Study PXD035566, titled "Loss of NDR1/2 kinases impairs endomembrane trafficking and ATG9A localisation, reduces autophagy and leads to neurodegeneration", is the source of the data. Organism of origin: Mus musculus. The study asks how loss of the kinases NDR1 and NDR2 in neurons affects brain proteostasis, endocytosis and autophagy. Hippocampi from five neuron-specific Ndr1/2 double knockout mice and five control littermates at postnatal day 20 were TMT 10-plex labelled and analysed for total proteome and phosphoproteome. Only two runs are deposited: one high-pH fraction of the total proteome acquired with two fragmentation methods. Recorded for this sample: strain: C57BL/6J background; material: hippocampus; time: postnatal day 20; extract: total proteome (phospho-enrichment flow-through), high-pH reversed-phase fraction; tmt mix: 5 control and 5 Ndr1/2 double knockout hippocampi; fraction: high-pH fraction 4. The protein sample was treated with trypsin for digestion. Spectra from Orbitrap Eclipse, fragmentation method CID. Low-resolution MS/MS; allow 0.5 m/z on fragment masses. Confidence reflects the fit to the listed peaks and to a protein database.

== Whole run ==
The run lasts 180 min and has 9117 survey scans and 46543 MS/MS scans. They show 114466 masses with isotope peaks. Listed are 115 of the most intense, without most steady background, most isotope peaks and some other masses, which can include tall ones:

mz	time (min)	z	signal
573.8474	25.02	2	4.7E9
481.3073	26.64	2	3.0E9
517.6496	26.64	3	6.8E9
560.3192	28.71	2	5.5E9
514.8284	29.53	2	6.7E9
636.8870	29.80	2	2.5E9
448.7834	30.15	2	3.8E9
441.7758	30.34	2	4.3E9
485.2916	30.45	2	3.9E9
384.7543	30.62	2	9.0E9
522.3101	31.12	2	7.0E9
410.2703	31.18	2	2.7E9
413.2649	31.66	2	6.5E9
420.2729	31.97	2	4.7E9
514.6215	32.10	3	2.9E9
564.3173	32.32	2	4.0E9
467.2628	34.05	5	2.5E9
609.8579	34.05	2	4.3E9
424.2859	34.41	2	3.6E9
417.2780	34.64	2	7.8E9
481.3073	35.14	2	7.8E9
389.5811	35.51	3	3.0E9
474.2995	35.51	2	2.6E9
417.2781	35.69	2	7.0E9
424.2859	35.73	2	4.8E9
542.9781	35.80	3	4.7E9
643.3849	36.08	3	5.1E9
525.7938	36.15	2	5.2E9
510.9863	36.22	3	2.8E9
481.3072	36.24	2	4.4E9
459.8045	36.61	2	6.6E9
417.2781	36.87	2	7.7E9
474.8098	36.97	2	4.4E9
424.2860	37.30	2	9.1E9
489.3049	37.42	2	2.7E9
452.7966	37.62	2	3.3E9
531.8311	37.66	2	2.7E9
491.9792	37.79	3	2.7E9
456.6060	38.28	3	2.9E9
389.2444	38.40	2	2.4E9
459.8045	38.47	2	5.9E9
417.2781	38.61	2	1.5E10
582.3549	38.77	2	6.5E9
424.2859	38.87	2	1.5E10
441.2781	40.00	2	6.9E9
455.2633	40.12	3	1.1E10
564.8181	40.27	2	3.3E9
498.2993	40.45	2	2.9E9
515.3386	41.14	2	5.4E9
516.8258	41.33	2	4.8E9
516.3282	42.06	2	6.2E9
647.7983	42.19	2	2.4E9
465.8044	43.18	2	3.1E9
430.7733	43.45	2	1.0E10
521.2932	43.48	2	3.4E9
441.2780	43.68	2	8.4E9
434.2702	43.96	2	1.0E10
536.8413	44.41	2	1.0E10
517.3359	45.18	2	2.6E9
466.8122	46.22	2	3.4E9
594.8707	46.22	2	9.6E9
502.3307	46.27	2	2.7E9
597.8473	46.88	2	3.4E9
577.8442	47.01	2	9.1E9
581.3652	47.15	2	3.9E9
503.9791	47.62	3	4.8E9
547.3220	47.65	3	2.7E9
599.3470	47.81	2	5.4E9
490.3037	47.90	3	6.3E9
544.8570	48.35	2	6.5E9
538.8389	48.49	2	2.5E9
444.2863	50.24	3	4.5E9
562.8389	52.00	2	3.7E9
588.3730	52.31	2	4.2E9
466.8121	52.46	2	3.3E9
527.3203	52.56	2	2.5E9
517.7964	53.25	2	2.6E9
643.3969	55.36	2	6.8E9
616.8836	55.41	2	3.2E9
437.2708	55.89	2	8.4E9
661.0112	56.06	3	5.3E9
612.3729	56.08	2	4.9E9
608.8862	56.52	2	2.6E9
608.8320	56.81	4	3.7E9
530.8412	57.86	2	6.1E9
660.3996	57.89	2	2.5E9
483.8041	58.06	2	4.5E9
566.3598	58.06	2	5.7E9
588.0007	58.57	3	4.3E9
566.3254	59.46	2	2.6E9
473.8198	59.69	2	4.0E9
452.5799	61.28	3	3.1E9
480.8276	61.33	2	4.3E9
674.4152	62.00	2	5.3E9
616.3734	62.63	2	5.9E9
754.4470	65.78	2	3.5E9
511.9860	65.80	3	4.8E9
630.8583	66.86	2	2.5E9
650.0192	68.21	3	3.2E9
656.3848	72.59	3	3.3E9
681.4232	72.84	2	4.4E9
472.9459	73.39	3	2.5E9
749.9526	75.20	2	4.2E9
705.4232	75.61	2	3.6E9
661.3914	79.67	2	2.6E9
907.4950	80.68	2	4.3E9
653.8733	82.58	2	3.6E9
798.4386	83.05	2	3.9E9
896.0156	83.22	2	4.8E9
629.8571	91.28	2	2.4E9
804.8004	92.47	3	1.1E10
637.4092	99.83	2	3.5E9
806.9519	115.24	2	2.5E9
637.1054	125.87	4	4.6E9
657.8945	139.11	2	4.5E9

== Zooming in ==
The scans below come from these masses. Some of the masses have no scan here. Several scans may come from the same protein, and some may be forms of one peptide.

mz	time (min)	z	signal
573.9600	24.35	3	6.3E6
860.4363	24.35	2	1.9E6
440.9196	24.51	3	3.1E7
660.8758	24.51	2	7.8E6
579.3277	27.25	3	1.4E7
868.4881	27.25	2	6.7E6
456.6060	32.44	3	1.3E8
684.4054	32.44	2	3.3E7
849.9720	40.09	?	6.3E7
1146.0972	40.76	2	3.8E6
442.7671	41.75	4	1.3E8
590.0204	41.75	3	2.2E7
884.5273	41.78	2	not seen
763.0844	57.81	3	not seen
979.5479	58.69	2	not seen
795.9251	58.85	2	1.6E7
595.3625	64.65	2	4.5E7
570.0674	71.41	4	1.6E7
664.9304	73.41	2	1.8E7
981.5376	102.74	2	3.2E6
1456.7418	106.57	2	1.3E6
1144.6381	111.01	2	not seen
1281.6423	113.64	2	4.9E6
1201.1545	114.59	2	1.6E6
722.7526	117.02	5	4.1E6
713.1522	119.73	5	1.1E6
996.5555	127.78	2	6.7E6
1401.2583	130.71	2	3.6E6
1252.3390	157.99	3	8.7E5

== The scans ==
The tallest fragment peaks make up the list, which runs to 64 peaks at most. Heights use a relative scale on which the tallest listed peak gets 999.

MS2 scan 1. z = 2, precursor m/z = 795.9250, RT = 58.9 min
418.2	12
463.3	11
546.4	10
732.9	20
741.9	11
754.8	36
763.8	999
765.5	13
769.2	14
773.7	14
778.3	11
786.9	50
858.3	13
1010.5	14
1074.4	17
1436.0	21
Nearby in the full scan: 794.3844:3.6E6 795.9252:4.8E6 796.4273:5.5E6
First choice: [+229.1629]-STVSETFM[+15.9949]SK[+229.1629]
Certainty: 0.80
Source protein: SLIT-ROBO Rho GTPase-activating protein 2 (Srgap2, Q91Z67), if the peptide is right
Interpreted peaks:
parent-H2O++	786.9
b2+	418.2

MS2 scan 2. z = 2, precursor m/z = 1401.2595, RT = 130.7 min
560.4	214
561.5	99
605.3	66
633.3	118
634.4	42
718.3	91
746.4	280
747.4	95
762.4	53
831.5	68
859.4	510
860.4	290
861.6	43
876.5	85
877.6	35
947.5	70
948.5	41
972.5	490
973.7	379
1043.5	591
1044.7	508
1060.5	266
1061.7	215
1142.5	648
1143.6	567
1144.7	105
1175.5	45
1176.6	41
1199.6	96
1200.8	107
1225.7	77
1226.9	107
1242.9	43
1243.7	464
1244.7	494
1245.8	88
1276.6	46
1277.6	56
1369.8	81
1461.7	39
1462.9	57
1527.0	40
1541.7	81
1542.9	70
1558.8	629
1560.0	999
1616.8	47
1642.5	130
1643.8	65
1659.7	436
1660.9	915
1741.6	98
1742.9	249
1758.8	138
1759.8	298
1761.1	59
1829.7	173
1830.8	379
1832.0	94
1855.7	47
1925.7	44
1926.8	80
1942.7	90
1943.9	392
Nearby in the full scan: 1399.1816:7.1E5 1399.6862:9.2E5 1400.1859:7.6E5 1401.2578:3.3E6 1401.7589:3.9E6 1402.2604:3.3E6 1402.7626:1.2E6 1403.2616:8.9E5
First choice: [+229.1629]-ENC[+57.0215]LILAVTPANTDLANSDALK[+229.1629]
Certainty: 0.99
Source protein: Dynamin-3 (Dnm3, Q8BZ98)
Interpreted peaks:
b8+	1142.5
y13+	1558.8
b7+	1043.5
b8+ isotope	1143.6
b5+	859.4
b6+	972.5
b9+	1243.7
y14+	1659.7
b6+ isotope	973.7
b5+ isotope	860.4
b4+	746.4
y8+	1060.5
y8+ isotope	1061.7
y3+	560.4
y16+	1829.7
y15+	1758.8
b3+	633.3
y3+ isotope	561.5
b4+ isotope	747.4
a4+	718.3
y17+	1942.7
y6+	876.5
y13-NH3+	1541.7
b9-H2O+	1225.7
y7+	947.5
y13-NH3+ isotope	1542.9
a5+	831.5
a3+	605.3
y5+	762.4
y10+	1276.6
y9+	1175.5
b3+ isotope	634.4
y7+ isotope	948.5
y9+ isotope	1176.6
y12+	1461.7
y6+ isotope	877.6

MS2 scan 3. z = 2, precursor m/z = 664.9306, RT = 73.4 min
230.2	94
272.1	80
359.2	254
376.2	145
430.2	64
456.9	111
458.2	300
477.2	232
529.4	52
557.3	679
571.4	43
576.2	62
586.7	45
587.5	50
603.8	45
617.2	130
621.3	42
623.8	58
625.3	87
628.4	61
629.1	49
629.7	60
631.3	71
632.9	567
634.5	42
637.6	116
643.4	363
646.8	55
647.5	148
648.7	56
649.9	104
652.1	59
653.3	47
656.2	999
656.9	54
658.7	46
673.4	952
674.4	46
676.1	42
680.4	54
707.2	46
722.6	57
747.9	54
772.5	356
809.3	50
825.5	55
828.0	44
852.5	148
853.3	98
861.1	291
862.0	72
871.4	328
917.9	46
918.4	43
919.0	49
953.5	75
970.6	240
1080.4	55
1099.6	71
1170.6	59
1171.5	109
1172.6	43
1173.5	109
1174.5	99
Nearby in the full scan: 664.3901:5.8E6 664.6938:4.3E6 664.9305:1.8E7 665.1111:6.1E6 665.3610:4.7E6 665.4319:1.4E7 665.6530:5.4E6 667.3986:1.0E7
First choice: [+229.1629]-EVVVPVTK[+229.1629]
Certainty: 0.99
Source protein: Echinoderm microtubule-associated protein-like 1 (Eml1, Q05BC3)
Interpreted peaks:
parent-H2O++	656.2
y4+	673.4
b3+	557.3
y5+	772.5
y6+	871.4
b2+	458.2
b1+ or y1-NH3+	359.2
y7+	970.6
y2+	477.2
b6+	852.5
y1+	376.2
b6+ isotope	853.3
b7+	953.5
a2+	430.2
y3+	576.2
a4+	628.4
a3+	529.4
y4+ isotope	674.4

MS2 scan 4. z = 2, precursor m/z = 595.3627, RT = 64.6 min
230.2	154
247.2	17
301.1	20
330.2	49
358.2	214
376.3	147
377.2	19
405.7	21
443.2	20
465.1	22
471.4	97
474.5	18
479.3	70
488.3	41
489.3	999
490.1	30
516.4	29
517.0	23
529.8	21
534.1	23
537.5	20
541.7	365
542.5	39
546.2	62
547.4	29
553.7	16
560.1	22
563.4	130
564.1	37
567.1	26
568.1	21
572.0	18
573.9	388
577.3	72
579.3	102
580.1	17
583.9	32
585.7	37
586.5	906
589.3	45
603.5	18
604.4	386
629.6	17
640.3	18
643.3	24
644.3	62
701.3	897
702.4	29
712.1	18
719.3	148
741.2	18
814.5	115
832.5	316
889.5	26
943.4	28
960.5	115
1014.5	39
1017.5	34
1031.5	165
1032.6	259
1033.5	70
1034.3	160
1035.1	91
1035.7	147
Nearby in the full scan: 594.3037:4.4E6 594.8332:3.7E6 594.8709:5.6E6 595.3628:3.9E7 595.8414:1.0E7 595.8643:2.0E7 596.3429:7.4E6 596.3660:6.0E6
First choice: [+229.1629]-ETGSPLK[+229.1629]
Certainty: 0.35
Source protein: Zinc finger protein 94 (Zfp94, E9Q6Y4), if the peptide is right
Interpreted peaks:
y2+ or a3+	489.3
b5+	701.3
b4+	604.4
y1-H2O+	358.2
y1+	376.3
b6+	814.5
y2-H2O+	471.4
b5+ isotope	702.4
y1+ isotope	377.2

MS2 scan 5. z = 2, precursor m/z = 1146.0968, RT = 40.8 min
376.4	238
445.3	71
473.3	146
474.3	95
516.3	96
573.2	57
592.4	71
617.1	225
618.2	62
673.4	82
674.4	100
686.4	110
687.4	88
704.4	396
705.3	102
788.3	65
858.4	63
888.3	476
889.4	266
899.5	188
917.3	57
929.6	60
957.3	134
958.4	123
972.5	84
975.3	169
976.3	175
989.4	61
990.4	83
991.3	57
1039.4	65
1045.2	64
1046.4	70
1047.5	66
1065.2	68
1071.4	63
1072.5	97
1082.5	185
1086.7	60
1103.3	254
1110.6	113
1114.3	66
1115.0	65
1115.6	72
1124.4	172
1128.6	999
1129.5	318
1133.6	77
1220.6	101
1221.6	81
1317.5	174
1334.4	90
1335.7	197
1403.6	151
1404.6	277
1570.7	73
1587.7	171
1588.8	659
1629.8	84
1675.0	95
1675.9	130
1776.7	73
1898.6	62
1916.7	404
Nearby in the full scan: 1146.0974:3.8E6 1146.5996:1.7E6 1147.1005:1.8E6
First choice: [+229.1629]-TNATSPGVNSSASPQATDK[+229.1629]
Certainty: 0.99
Source protein: SLIT-ROBO Rho GTPase-activating protein 2 (Srgap2, Q91Z67)
Interpreted peaks:
y6+	888.3
b5+	704.4
y6+ isotope	889.4
y1+	376.4
b4+	617.1
y11-NH3+	1317.5
y14+	1587.7
y7+	975.3
b13+	1403.6
b8+	957.3
b5-H2O+	686.4
b5+ isotope	705.3
y10+	1220.6
b3+	516.3
y11+	1334.4
y10+ isotope	1221.6
y9+	1133.6
y14-NH3+	1570.7
y9-H2O+	1115.6
y3+	592.4
b2+	445.3
y8+	1046.4
b7+	858.4
b9+	1071.4
b18-NH3+	1898.6
b4+ isotope	618.2
a8+	929.6

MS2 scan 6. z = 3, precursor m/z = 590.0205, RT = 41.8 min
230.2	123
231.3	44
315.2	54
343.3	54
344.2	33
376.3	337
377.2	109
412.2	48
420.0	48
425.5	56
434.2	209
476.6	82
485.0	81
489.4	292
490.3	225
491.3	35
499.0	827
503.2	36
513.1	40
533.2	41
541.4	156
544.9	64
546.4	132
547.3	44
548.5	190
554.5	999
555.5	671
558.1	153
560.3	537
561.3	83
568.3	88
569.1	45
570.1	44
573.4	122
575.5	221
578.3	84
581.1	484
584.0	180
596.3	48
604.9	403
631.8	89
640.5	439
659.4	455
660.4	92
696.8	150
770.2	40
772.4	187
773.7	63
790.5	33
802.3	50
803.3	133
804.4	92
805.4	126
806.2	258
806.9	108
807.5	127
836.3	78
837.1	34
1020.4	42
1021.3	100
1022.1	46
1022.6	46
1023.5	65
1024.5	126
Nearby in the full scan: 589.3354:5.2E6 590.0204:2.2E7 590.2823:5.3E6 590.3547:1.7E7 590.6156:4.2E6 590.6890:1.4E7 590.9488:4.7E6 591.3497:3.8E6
First choice: [+229.1629]-NRETHEIVALK[+229.1629]
Certainty: 0.99
Source protein: Cyclin-dependent kinase 5 (Cdk5, P49615)
Interpreted peaks:
b6++	499.0
y3+	560.3
y4+	659.4
b9++	640.5
b8++	604.9
y1+	376.3
y2+	489.4
b5++	434.2
y5+	772.4
parent-H2O+++	584.0
b10++	696.8
b7-H2O++	546.4
y1+ isotope	377.2
y4+ isotope	660.4
y3+ isotope	561.3
b3++	315.2

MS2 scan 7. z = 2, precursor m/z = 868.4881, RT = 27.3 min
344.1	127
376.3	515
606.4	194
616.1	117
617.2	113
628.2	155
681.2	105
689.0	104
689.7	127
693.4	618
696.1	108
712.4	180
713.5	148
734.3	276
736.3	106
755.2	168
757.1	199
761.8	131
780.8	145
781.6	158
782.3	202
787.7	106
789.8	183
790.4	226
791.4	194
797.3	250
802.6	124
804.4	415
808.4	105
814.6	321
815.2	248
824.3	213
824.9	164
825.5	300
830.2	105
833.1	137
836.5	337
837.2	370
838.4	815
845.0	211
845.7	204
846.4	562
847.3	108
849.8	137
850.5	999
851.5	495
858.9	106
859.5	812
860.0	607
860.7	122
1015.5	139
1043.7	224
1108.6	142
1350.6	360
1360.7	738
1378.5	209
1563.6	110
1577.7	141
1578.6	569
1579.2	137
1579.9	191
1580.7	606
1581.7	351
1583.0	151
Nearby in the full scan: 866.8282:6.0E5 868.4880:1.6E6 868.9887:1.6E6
First choice: [+229.1629]-RNQSSQISTEK[+229.1629]
Certainty: 0.99
Source protein: Rho-associated protein kinase 2 (Rock2, P70336)
Interpreted peaks:
parent-H2O++	859.5
b10+	1360.7
y4+	693.4
y1+	376.3
y10+	1350.6
b7+	1043.7
y3+	606.4
y8+	1108.6

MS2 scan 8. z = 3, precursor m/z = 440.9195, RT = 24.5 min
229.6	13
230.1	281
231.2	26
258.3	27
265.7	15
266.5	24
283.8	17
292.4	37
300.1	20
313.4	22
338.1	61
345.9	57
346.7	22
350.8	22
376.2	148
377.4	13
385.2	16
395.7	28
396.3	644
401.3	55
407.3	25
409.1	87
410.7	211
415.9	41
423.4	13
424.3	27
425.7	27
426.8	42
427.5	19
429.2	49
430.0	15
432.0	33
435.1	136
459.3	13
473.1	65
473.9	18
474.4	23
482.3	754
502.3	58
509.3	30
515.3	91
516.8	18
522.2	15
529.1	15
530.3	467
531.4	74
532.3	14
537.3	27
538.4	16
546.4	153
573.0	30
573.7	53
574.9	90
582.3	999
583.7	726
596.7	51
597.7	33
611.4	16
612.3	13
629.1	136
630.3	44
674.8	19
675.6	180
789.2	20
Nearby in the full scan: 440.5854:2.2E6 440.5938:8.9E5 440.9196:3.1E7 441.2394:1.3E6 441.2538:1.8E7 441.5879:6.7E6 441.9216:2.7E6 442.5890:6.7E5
First choice: [+229.1629]-GNEVC[+57.0215]RK[+229.1629]
Certainty: 0.95
Source protein: Arf-GAP domain and FG repeat-containing protein 2 (Agfg2, Q80WC7)
Interpreted peaks:
y4++	396.3
b3+	530.3
y1+	376.2
parent-H2O+++	435.1
b4+	629.1
y2-NH3+	515.3
b3+ isotope	531.4
a3+	502.3
b2+	401.3
b4+ isotope	630.3
y1+ isotope	377.4

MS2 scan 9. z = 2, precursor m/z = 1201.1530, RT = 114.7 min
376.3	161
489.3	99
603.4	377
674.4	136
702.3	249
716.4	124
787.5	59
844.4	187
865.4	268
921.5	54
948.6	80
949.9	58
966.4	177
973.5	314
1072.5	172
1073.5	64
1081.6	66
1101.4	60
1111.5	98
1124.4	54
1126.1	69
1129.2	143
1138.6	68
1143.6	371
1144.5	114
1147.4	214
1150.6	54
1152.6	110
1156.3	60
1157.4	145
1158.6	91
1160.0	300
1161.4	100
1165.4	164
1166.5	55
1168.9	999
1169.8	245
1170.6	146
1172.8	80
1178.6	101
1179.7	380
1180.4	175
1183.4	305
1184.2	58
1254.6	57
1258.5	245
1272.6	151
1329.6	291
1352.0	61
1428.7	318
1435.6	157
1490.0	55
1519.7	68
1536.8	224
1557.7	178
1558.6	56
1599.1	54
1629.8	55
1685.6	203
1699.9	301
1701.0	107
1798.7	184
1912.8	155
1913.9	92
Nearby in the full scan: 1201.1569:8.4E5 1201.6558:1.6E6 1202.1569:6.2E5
First choice: [+229.1629]-TTGNVYTYEAVEQLNIK[+229.1629]
Certainty: 0.99
Source protein: RING-type E3 ubiquitin-protein ligase PPIL2 (Ppil2, Q9D787)
Interpreted peaks:
y3+	603.4
y8+	1143.6
b11+	1428.7
y6+	973.5
y12+	1699.9
b10+	1329.6
b6+	865.4
b5+	702.3
b9+	1258.5
y11+	1536.8
b13+	1685.6
y5+	844.4
b14+ or y13+	1798.7
b12+	1557.7
b7+	966.4
y7+	1072.5
y1+	376.3
y10+	1435.6
b15+ or y14+	1912.8
y9+	1272.6
a5+	674.4
y4+	716.4
y8+ isotope	1144.5
y12+ isotope	1701.0
y2+ or b3+	489.3
b8-H2O+	1111.5
y11-NH3+	1519.7
y7+ isotope	1073.5
a8+	1101.4
y9-H2O+	1254.6
b12+ isotope	1558.6

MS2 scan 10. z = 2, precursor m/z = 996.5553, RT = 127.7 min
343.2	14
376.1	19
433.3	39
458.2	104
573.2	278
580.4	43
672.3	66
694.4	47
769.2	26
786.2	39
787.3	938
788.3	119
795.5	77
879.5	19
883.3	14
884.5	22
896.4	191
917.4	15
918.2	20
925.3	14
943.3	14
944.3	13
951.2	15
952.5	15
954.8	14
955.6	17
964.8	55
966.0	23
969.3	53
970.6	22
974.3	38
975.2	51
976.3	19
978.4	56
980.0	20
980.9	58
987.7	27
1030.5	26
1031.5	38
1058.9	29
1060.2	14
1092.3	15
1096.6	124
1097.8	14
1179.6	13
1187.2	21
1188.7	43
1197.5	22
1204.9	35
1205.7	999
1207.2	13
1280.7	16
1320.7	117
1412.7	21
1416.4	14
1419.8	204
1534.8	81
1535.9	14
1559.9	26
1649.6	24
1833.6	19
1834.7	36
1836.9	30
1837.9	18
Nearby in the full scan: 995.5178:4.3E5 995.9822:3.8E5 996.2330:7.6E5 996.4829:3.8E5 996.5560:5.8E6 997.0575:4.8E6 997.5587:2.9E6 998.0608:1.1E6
First choice: [+229.1629]-LDDVDPLVTTNFGK[+229.1629]
Certainty: 0.99
Source protein: Neuroligin-1 (Nlgn1, Q99K10)
Interpreted peaks:
y9+	1205.7
b5+	787.3
b3+	573.2
y11+	1419.8
y6+	896.4
b8+	1096.6
b5+ isotope	788.3
y10+	1320.7
b2+	458.2
y12+	1534.8
y5+	795.5
b4+	672.3
y7-NH3+	978.4
y4+	694.4
y3+	580.4
y9-NH3+	1188.7
y2+	433.3
parent-H2O++	987.7
b12+	1559.9
b6+	884.5
b9+	1197.5
b11+	1412.7
b10-H2O+	1280.7
b1+	343.2
y12+ isotope	1535.9
b9-H2O+	1179.6

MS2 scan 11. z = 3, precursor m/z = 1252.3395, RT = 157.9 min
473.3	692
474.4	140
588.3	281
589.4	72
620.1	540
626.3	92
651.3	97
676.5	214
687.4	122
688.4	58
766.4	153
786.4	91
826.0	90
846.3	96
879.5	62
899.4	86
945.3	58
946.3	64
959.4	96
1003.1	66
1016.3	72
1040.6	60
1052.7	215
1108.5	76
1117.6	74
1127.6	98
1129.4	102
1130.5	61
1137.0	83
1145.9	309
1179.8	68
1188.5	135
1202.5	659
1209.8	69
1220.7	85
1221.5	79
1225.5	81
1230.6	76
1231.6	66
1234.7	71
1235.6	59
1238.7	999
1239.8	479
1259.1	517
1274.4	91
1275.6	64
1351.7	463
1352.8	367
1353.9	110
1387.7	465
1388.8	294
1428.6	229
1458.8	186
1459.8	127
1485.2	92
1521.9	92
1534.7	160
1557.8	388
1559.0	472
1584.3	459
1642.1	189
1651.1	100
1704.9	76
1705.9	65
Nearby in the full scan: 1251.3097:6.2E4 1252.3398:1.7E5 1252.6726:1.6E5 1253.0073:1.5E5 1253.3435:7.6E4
First choice: no peptide assigned

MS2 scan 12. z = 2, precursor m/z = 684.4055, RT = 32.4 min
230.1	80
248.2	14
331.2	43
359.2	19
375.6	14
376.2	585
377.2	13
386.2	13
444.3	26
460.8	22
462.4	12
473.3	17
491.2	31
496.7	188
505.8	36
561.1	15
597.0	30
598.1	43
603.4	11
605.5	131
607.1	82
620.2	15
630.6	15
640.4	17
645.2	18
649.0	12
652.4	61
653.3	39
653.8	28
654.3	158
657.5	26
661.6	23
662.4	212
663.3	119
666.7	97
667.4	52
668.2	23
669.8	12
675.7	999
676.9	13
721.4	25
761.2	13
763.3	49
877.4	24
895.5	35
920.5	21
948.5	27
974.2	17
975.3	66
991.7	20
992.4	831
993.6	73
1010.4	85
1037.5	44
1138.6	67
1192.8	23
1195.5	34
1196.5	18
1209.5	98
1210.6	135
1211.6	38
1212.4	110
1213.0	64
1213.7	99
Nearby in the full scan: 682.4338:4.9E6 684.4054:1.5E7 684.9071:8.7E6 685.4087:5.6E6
First choice: [+229.1629]-TIYRNDK[+229.1629]
Certainty: 0.99
Source protein: Ras-related protein Rab-3A (Rab3a, P63011)
Interpreted peaks:
parent-H2O++	675.7
b6+	992.4
y1+	376.2
b6++	496.7
b6+ isotope	993.6
b4+	763.3
y6+	1037.5
b1+	331.2
y2+	491.2
b2+	444.3
b5+	877.4
y1+ isotope	377.2

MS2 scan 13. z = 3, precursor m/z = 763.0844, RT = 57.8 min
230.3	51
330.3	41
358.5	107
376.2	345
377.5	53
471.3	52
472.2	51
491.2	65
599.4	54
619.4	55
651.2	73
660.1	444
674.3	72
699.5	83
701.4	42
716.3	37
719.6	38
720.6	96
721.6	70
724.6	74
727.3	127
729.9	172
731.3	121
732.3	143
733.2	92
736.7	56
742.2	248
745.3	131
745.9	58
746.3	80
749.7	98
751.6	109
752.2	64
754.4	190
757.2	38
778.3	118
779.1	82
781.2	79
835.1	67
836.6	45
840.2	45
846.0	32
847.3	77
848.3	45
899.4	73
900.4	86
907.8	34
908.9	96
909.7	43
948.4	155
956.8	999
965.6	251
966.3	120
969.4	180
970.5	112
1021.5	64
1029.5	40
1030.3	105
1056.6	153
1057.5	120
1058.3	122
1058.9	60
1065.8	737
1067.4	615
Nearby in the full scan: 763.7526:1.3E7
First choice: [+229.1629]-QIQQLESNNRDLQDK[+229.1629]
Certainty: 0.99
Source protein: Rho-associated protein kinase 2 (Rock2, P70336)
Interpreted peaks:
b14++	956.8
y9++	660.1
y1+	376.2
y14++	965.6
b6+	969.4
b7+	1056.6
y4+	732.3
b4+	727.3
b7+ isotope	1057.5
b11++	778.3
b6+ isotope	970.5
y13++	908.9
a4+	699.5
y5+	847.3
b12++	835.1
y2+	491.2
y3+	619.4
b3+	599.4
b2+	471.3
y5+ isotope	848.3
a1+	330.3

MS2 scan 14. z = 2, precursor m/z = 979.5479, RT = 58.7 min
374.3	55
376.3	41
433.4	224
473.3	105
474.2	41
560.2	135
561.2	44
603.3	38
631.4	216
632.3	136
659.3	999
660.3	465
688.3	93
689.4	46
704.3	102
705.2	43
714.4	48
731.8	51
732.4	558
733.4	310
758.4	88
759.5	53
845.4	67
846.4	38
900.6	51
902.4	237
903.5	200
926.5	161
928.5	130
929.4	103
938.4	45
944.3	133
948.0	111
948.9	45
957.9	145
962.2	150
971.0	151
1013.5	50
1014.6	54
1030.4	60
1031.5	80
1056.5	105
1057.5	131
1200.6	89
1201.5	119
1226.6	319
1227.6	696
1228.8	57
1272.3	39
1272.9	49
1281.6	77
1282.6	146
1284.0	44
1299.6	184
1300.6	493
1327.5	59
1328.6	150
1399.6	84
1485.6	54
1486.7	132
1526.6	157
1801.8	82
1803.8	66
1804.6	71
First choice: [+229.1629]-GSVSATPVQGSVPEGK[+229.1629]
Certainty: 0.99
Source protein: Arf-GAP domain and FG repeat-containing protein 2 (Agfg2, Q80WC7)
Interpreted peaks:
y4+	659.3
b6+	732.4
y4+ isotope	660.3
y10+	1226.6
b6+ isotope	733.4
y7+	902.4
y2+	433.4
b5+	631.4
b12+	1299.6
b12-NH3+	1282.6
b4+	560.2
b8+	928.5
b3+	473.3
b9+	1056.5
a6+	704.3
b11+	1200.6
y5+	758.4
b12-H2O+	1281.6
y6+	845.4
y8+	1030.4
y11+	1327.5
b2+	374.3
y13+	1485.6
y5+ isotope	759.5
y8-NH3+	1013.5
b6-H2O+	714.4
b4+ isotope	561.2
b3+ isotope	474.2
y1+	376.3
y6+ isotope	846.4
a5+	603.3

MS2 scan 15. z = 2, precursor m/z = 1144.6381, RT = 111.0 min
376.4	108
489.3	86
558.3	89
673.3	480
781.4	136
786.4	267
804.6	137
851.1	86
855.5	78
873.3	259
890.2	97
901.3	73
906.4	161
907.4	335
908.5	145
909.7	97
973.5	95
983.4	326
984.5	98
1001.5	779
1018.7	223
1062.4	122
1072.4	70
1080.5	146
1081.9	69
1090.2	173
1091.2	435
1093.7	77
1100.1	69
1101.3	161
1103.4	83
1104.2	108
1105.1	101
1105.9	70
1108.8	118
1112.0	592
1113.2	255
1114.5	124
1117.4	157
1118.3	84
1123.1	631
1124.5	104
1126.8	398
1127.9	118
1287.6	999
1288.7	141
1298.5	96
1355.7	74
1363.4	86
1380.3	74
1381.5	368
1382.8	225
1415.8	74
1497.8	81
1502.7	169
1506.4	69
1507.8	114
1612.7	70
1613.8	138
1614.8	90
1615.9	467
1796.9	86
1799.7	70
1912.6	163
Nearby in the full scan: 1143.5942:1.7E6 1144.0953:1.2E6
First choice: [+229.1629]-SLQDLSQPGAEETTLLK[+229.1629]
Certainty: 0.99
Source protein: MKIAA0297 protein (Tecpr2, Q6ZQE1)
Interpreted peaks:
y10+	1287.6
b7+	1001.5
b4+	673.3
y13+	1615.9
b7-H2O+	983.4
b5+	786.4
b6+	873.3
y12+	1502.7
b8-H2O+	1080.5
y10+ isotope	1288.7
y5+	804.6
y1+	376.4
a7+	973.5
b3+	558.3
y2+	489.3
b6-H2O+	855.5
y11+	1415.8
b11+	1355.7
b15+	1799.7

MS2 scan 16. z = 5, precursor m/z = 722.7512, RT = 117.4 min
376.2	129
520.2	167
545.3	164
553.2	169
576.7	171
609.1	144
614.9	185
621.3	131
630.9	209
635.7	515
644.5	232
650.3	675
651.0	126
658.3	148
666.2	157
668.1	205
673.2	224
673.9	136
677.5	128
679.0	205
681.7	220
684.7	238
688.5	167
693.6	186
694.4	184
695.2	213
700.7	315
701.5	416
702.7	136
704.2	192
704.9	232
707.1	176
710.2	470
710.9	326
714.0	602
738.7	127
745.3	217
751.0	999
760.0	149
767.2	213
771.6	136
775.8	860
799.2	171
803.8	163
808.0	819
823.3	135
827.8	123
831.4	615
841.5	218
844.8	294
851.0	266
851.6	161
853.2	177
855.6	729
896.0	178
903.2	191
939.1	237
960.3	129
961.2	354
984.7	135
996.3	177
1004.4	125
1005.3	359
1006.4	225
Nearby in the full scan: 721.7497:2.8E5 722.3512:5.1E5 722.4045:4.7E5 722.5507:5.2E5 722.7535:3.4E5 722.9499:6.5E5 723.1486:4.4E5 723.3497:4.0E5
First choice: not identified

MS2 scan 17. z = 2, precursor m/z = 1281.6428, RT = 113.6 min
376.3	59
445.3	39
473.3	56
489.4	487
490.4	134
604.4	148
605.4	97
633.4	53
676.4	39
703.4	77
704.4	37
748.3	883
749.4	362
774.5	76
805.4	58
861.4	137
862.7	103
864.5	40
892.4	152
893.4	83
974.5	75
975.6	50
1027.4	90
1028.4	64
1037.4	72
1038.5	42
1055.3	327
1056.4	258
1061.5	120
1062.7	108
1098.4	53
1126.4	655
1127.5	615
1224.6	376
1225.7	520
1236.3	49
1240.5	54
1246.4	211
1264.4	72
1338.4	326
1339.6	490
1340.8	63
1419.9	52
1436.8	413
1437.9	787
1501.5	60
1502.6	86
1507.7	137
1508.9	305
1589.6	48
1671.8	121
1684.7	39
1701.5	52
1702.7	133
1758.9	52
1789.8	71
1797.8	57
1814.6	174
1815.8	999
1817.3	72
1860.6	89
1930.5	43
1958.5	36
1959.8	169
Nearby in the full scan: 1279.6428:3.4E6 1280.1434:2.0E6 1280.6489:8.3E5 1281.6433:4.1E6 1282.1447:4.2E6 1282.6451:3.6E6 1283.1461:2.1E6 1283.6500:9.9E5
First choice: [+229.1629]-GSVC[+57.0215]DGSYAPDYSLSAVDLK[+229.1629]
Certainty: 0.99
Source protein: Dual specificity calcium/calmodulin-dependent 3',5'-cyclic nucleotide phosphodiesterase 1A (Pde1a, Q61481)
Interpreted peaks:
b5+	748.3
b9+	1126.4
y10+	1339.6
y2+	489.4
y11+	1436.8
y9+	1224.6
b5+ isotope	749.4
b8+	1055.3
b11+	1338.4
b8+ isotope	1056.4
b7+	892.4
y3+	604.4
y6+	861.4
y12+	1507.7
y2+ isotope	490.4
y8+	1061.5
a8+	1027.4
b7+ isotope	893.4
y4+	703.4
y5+	774.5
y7+	974.5
b8-H2O+	1037.4
b12+	1501.5
y1+	376.3
b6+	805.4
y15-NH3+	1797.8
b3+	473.3
b4+	633.4
a9+	1098.4
y7+ isotope	975.6
b8-H2O+ isotope	1038.5
a7+	864.5
b14-NH3+	1684.7
a3+	445.3
y4+ isotope	704.4

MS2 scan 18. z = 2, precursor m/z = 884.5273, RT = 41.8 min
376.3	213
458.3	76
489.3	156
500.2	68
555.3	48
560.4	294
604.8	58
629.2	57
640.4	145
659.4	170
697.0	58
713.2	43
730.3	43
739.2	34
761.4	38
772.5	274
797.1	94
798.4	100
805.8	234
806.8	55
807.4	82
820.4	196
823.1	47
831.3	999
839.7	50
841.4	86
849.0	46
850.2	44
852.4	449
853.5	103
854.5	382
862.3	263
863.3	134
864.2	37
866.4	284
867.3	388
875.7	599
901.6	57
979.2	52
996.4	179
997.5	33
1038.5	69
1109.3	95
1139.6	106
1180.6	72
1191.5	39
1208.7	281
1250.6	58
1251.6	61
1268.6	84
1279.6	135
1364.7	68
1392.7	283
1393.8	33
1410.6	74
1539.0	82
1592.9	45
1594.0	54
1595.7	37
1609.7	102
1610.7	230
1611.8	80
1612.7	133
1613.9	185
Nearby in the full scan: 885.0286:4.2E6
The same neutral mass as scan 6, at another charge and at about the same time. The peaks in common include that scan's b8++, b9++, b10++, y1+, y2+, y3+, y4+ and y5+.
First choice: [+229.1629]-NRETHEIVALK[+229.1629]
Certainty: 0.99
Source protein: Cyclin-dependent kinase 5 (Cdk5, P49615)
Interpreted peaks:
parent-H2O++	875.7
b5+	867.3
y3+	560.4
b10+	1392.7
b8+	1208.7
y5+	772.5
y1+	376.3
b6+	996.4
y4+	659.4
y2+	489.3
b9++	640.4
b9+	1279.6
y8+	1139.6
y9+	1268.6
a8+	1180.6
y7+	1038.5
a10+	1364.7
b2+	500.2
b8++	604.8
y9-H2O+	1250.6
b10++	697.0
b3+	629.2
y6+	901.6
b7++	555.3
b4+	730.3
b8-NH3+	1191.5
b6+ isotope	997.5
b10+ isotope	1393.8

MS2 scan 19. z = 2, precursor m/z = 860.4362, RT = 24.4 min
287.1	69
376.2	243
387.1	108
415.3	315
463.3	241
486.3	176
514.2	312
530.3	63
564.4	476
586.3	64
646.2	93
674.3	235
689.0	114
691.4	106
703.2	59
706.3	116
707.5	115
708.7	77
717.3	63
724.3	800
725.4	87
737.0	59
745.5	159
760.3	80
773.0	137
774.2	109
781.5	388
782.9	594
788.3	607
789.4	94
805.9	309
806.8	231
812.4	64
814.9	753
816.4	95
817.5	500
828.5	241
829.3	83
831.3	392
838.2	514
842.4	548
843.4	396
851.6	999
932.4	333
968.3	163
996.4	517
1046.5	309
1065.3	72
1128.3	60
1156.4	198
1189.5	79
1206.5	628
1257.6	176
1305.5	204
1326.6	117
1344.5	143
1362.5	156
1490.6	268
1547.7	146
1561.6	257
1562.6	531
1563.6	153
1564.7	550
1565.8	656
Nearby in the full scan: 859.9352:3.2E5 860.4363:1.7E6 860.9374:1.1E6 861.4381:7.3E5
First choice: [+229.1629]-GQVC[+57.0215]NAHC[+57.0215]TSK[+229.1629]
Certainty: 0.99
Source protein: Optic atrophy 3 protein homolog (Opa3, Q505D7)
Interpreted peaks:
parent-H2O++	851.6
y4+	724.3
y8+	1206.5
b5+	788.3
b6-NH3+	842.4
b7+	996.4
y3+	564.4
y6+	932.4
b2+	415.3
b3+	514.2
y7+	1046.5
y1+	376.2
y2+	463.3
b4+	674.3
y9+	1305.5
b8+	1156.4
b9+	1257.6
a3+	486.3
b10+	1344.5
b10-H2O+	1326.6
y4-H2O+	706.3
a2+	387.1
b5+ isotope	789.4
a4+	646.2
y4+ isotope	725.4
a5+	760.3
y8-NH3+	1189.5
b1+	287.1
y10++	717.3

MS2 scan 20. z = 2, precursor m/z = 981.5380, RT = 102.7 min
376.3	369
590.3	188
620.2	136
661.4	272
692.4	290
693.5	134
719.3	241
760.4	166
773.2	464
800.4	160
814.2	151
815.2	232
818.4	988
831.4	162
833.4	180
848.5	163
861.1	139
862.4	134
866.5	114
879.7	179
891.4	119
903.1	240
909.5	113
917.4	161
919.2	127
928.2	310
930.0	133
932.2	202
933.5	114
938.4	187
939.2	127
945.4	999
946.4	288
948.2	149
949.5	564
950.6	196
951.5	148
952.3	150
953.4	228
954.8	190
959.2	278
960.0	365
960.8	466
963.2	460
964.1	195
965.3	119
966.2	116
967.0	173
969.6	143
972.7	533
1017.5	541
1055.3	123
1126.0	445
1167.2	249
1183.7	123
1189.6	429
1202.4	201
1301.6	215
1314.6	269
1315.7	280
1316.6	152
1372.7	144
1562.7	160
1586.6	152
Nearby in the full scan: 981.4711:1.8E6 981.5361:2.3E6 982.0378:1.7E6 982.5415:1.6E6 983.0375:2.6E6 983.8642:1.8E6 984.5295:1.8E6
First choice: [+229.1629]-AVGNSDGDWAVATLK[+229.1629]
Certainty: 0.99
Source protein: Protein shisa-9 (Shisa9, Q9CZN4)
Interpreted peaks:
b8+	945.4
y7+	1017.5
parent-H2O++	972.7
b6+	773.2
y9+	1189.6
y1+	376.3
b8+ isotope	946.4
y4+	661.4
b11+	1301.6
b10+	1202.4
y3+	590.3
y5+	760.4
y6+	831.4
a8+	917.4
y13+	1562.7
b14+	1586.6

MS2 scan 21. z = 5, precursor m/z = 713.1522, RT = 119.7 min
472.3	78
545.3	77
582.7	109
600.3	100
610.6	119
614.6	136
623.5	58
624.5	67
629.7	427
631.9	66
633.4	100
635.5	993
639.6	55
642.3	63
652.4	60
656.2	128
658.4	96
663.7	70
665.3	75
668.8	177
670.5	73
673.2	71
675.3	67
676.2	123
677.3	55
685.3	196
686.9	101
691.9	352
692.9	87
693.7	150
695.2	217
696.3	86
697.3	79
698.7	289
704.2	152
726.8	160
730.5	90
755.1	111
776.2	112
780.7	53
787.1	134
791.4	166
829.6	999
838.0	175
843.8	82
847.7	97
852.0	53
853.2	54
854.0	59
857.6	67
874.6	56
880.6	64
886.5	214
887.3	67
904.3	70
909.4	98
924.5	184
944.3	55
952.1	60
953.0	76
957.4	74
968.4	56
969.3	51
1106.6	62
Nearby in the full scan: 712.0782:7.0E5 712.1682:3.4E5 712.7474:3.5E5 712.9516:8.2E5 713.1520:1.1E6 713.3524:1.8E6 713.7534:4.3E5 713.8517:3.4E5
First choice: unidentified

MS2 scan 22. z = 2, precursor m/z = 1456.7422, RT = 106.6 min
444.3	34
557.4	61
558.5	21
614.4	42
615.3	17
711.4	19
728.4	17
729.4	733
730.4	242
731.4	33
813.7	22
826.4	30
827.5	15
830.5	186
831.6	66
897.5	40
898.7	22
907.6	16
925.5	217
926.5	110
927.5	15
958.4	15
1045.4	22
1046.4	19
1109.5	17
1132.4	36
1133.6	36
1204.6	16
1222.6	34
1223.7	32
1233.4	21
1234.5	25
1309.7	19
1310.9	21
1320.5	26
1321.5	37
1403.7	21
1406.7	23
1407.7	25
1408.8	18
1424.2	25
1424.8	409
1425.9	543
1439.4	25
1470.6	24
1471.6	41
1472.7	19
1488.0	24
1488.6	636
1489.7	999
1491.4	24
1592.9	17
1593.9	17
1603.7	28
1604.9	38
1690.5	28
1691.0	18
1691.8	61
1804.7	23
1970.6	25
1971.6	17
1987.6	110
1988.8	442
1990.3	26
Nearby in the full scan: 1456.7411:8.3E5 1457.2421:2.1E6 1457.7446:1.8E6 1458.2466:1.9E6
First choice: [+229.1629]-TLLGDPVPSLSDPASTSSQPGSQSQAR
Certainty: 0.99
Source protein: Arf-GAP domain and FG repeat-containing protein 2 (Agfg2, Q80WC7)
Interpreted peaks:
b5+	729.4
y15+	1488.6
b12+	1424.8
b5+ isotope	730.4
b7+	925.5
y8+	830.5
b7+ isotope	926.5
y20+	1987.6
y8+ isotope	831.6
b3+	557.4
b4+	614.4
y15-NH3+	1471.6
a7+	897.5
y11+	1132.4
b10+	1222.6
b10+ isotope	1223.7
b6+	826.4
y16+	1603.7
y13+	1320.5
b12-NH3+	1407.7
y15-H2O+	1470.6
b12-H2O+	1406.7
y10+	1045.4
b3+ isotope	558.5
y12+	1233.4
y15-NH3+ isotope	1472.7
b5-H2O+	711.4
y10+ isotope	1046.4
b12-NH3+ isotope	1408.8
b14+ isotope	1593.9
b4+ isotope	615.3
b14+	1592.9
b7-H2O+	907.6
b10-H2O+	1204.6
y9+	958.4
b6+ isotope	827.5

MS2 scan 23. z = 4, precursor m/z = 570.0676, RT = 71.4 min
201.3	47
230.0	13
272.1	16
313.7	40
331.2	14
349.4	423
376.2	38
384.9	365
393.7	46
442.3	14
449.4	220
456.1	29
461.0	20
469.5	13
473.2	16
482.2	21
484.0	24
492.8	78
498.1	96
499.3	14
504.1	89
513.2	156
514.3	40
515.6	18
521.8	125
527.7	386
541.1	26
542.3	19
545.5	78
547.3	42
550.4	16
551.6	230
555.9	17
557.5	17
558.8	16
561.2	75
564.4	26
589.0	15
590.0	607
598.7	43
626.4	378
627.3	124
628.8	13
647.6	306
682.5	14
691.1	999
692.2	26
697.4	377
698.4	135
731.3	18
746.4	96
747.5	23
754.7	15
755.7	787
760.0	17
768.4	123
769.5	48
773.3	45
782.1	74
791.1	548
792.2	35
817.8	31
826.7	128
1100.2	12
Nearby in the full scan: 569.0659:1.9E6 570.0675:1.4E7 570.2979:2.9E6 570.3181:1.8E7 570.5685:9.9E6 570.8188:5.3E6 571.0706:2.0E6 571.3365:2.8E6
First choice: [+229.1629]-VLALAAESDPNVRTEGHLR
Certainty: 0.99
Source protein: Neurexin-2 (Nrxn2, E9Q7X7)
Interpreted peaks:
y12++	691.1
y13++	755.7
y10++	590.0
y14++	791.1
b5++	349.4
y14+++	527.7
b4+	626.4
b5+	697.4
b6++	384.9
y11++	647.6
y15+++	551.6
b7++	449.4
b3+	513.2
b5+ isotope	698.4
y15++	826.7
y14-H2O+++	521.8
b4+ isotope	627.3
b6+	768.4
y13-H2O++	746.4
y13+++	504.1
b6+ isotope	769.5
y10+++	393.7
b3+ isotope	514.3
y4+	482.2
y12+++	461.0

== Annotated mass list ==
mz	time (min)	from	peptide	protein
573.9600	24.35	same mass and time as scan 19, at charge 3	[+229.1629]-GQVC[+57.0215]NAHC[+57.0215]TSK[+229.1629]	Opa3
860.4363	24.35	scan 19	[+229.1629]-GQVC[+57.0215]NAHC[+57.0215]TSK[+229.1629]	Opa3
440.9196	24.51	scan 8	[+229.1629]-GNEVC[+57.0215]RK[+229.1629]	Agfg2
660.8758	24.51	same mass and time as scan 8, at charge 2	[+229.1629]-GNEVC[+57.0215]RK[+229.1629]	Agfg2
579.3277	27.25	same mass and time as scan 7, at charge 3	[+229.1629]-RNQSSQISTEK[+229.1629]	Rock2
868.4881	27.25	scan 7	[+229.1629]-RNQSSQISTEK[+229.1629]	Rock2
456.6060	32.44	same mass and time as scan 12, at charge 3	[+229.1629]-TIYRNDK[+229.1629]	Rab3a
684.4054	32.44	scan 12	[+229.1629]-TIYRNDK[+229.1629]	Rab3a
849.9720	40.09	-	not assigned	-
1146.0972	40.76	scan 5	[+229.1629]-TNATSPGVNSSASPQATDK[+229.1629]	Srgap2
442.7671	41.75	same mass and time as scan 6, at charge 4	[+229.1629]-NRETHEIVALK[+229.1629]	Cdk5
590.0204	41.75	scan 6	[+229.1629]-NRETHEIVALK[+229.1629]	Cdk5
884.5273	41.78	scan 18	[+229.1629]-NRETHEIVALK[+229.1629]	Cdk5
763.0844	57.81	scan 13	[+229.1629]-QIQQLESNNRDLQDK[+229.1629]	Rock2
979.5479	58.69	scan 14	[+229.1629]-GSVSATPVQGSVPEGK[+229.1629]	Agfg2
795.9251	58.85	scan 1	[+229.1629]-STVSETFM[+15.9949]SK[+229.1629] (uncertain)	Srgap2, if the peptide is right
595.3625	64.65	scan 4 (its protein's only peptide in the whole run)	[+229.1629]-ETGSPLK[+229.1629] (only a guess)	Zfp94, if the peptide is right (rests on one peptide)
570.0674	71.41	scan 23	[+229.1629]-VLALAAESDPNVRTEGHLR	Nrxn2
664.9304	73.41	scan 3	[+229.1629]-EVVVPVTK[+229.1629]	Eml1
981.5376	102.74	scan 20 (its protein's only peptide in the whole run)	[+229.1629]-AVGNSDGDWAVATLK[+229.1629]	Shisa9 (rests on one peptide)
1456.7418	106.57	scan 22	[+229.1629]-TLLGDPVPSLSDPASTSSQPGSQSQAR	Agfg2
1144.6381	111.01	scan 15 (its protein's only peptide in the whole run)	[+229.1629]-SLQDLSQPGAEETTLLK[+229.1629]	Tecpr2 (rests on one peptide)
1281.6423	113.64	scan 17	[+229.1629]-GSVC[+57.0215]DGSYAPDYSLSAVDLK[+229.1629]	Pde1a
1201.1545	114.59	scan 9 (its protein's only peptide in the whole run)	[+229.1629]-TTGNVYTYEAVEQLNIK[+229.1629]	Ppil2 (rests on one peptide)
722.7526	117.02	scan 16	not assigned	-
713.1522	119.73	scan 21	not assigned	-
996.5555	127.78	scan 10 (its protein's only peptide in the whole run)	[+229.1629]-LDDVDPLVTTNFGK[+229.1629]	Nlgn1 (rests on one peptide)
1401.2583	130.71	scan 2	[+229.1629]-ENC[+57.0215]LILAVTPANTDLANSDALK[+229.1629]	Dnm3
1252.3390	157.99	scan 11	not assigned	-

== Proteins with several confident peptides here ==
- Scans 7 and 13: 2 peptides of Rho-associated protein kinase 2 (Rock2, P70336). These scans cover residues 546-556 and 591-605 of its 1388 residues.
- Scans 8, 14 and 22: 3 peptides of Arf-GAP domain and FG repeat-containing protein 2 (Agfg2, Q80WC7). These scans cover residues 103-109, 159-174 and 178-204 of its 479 residues.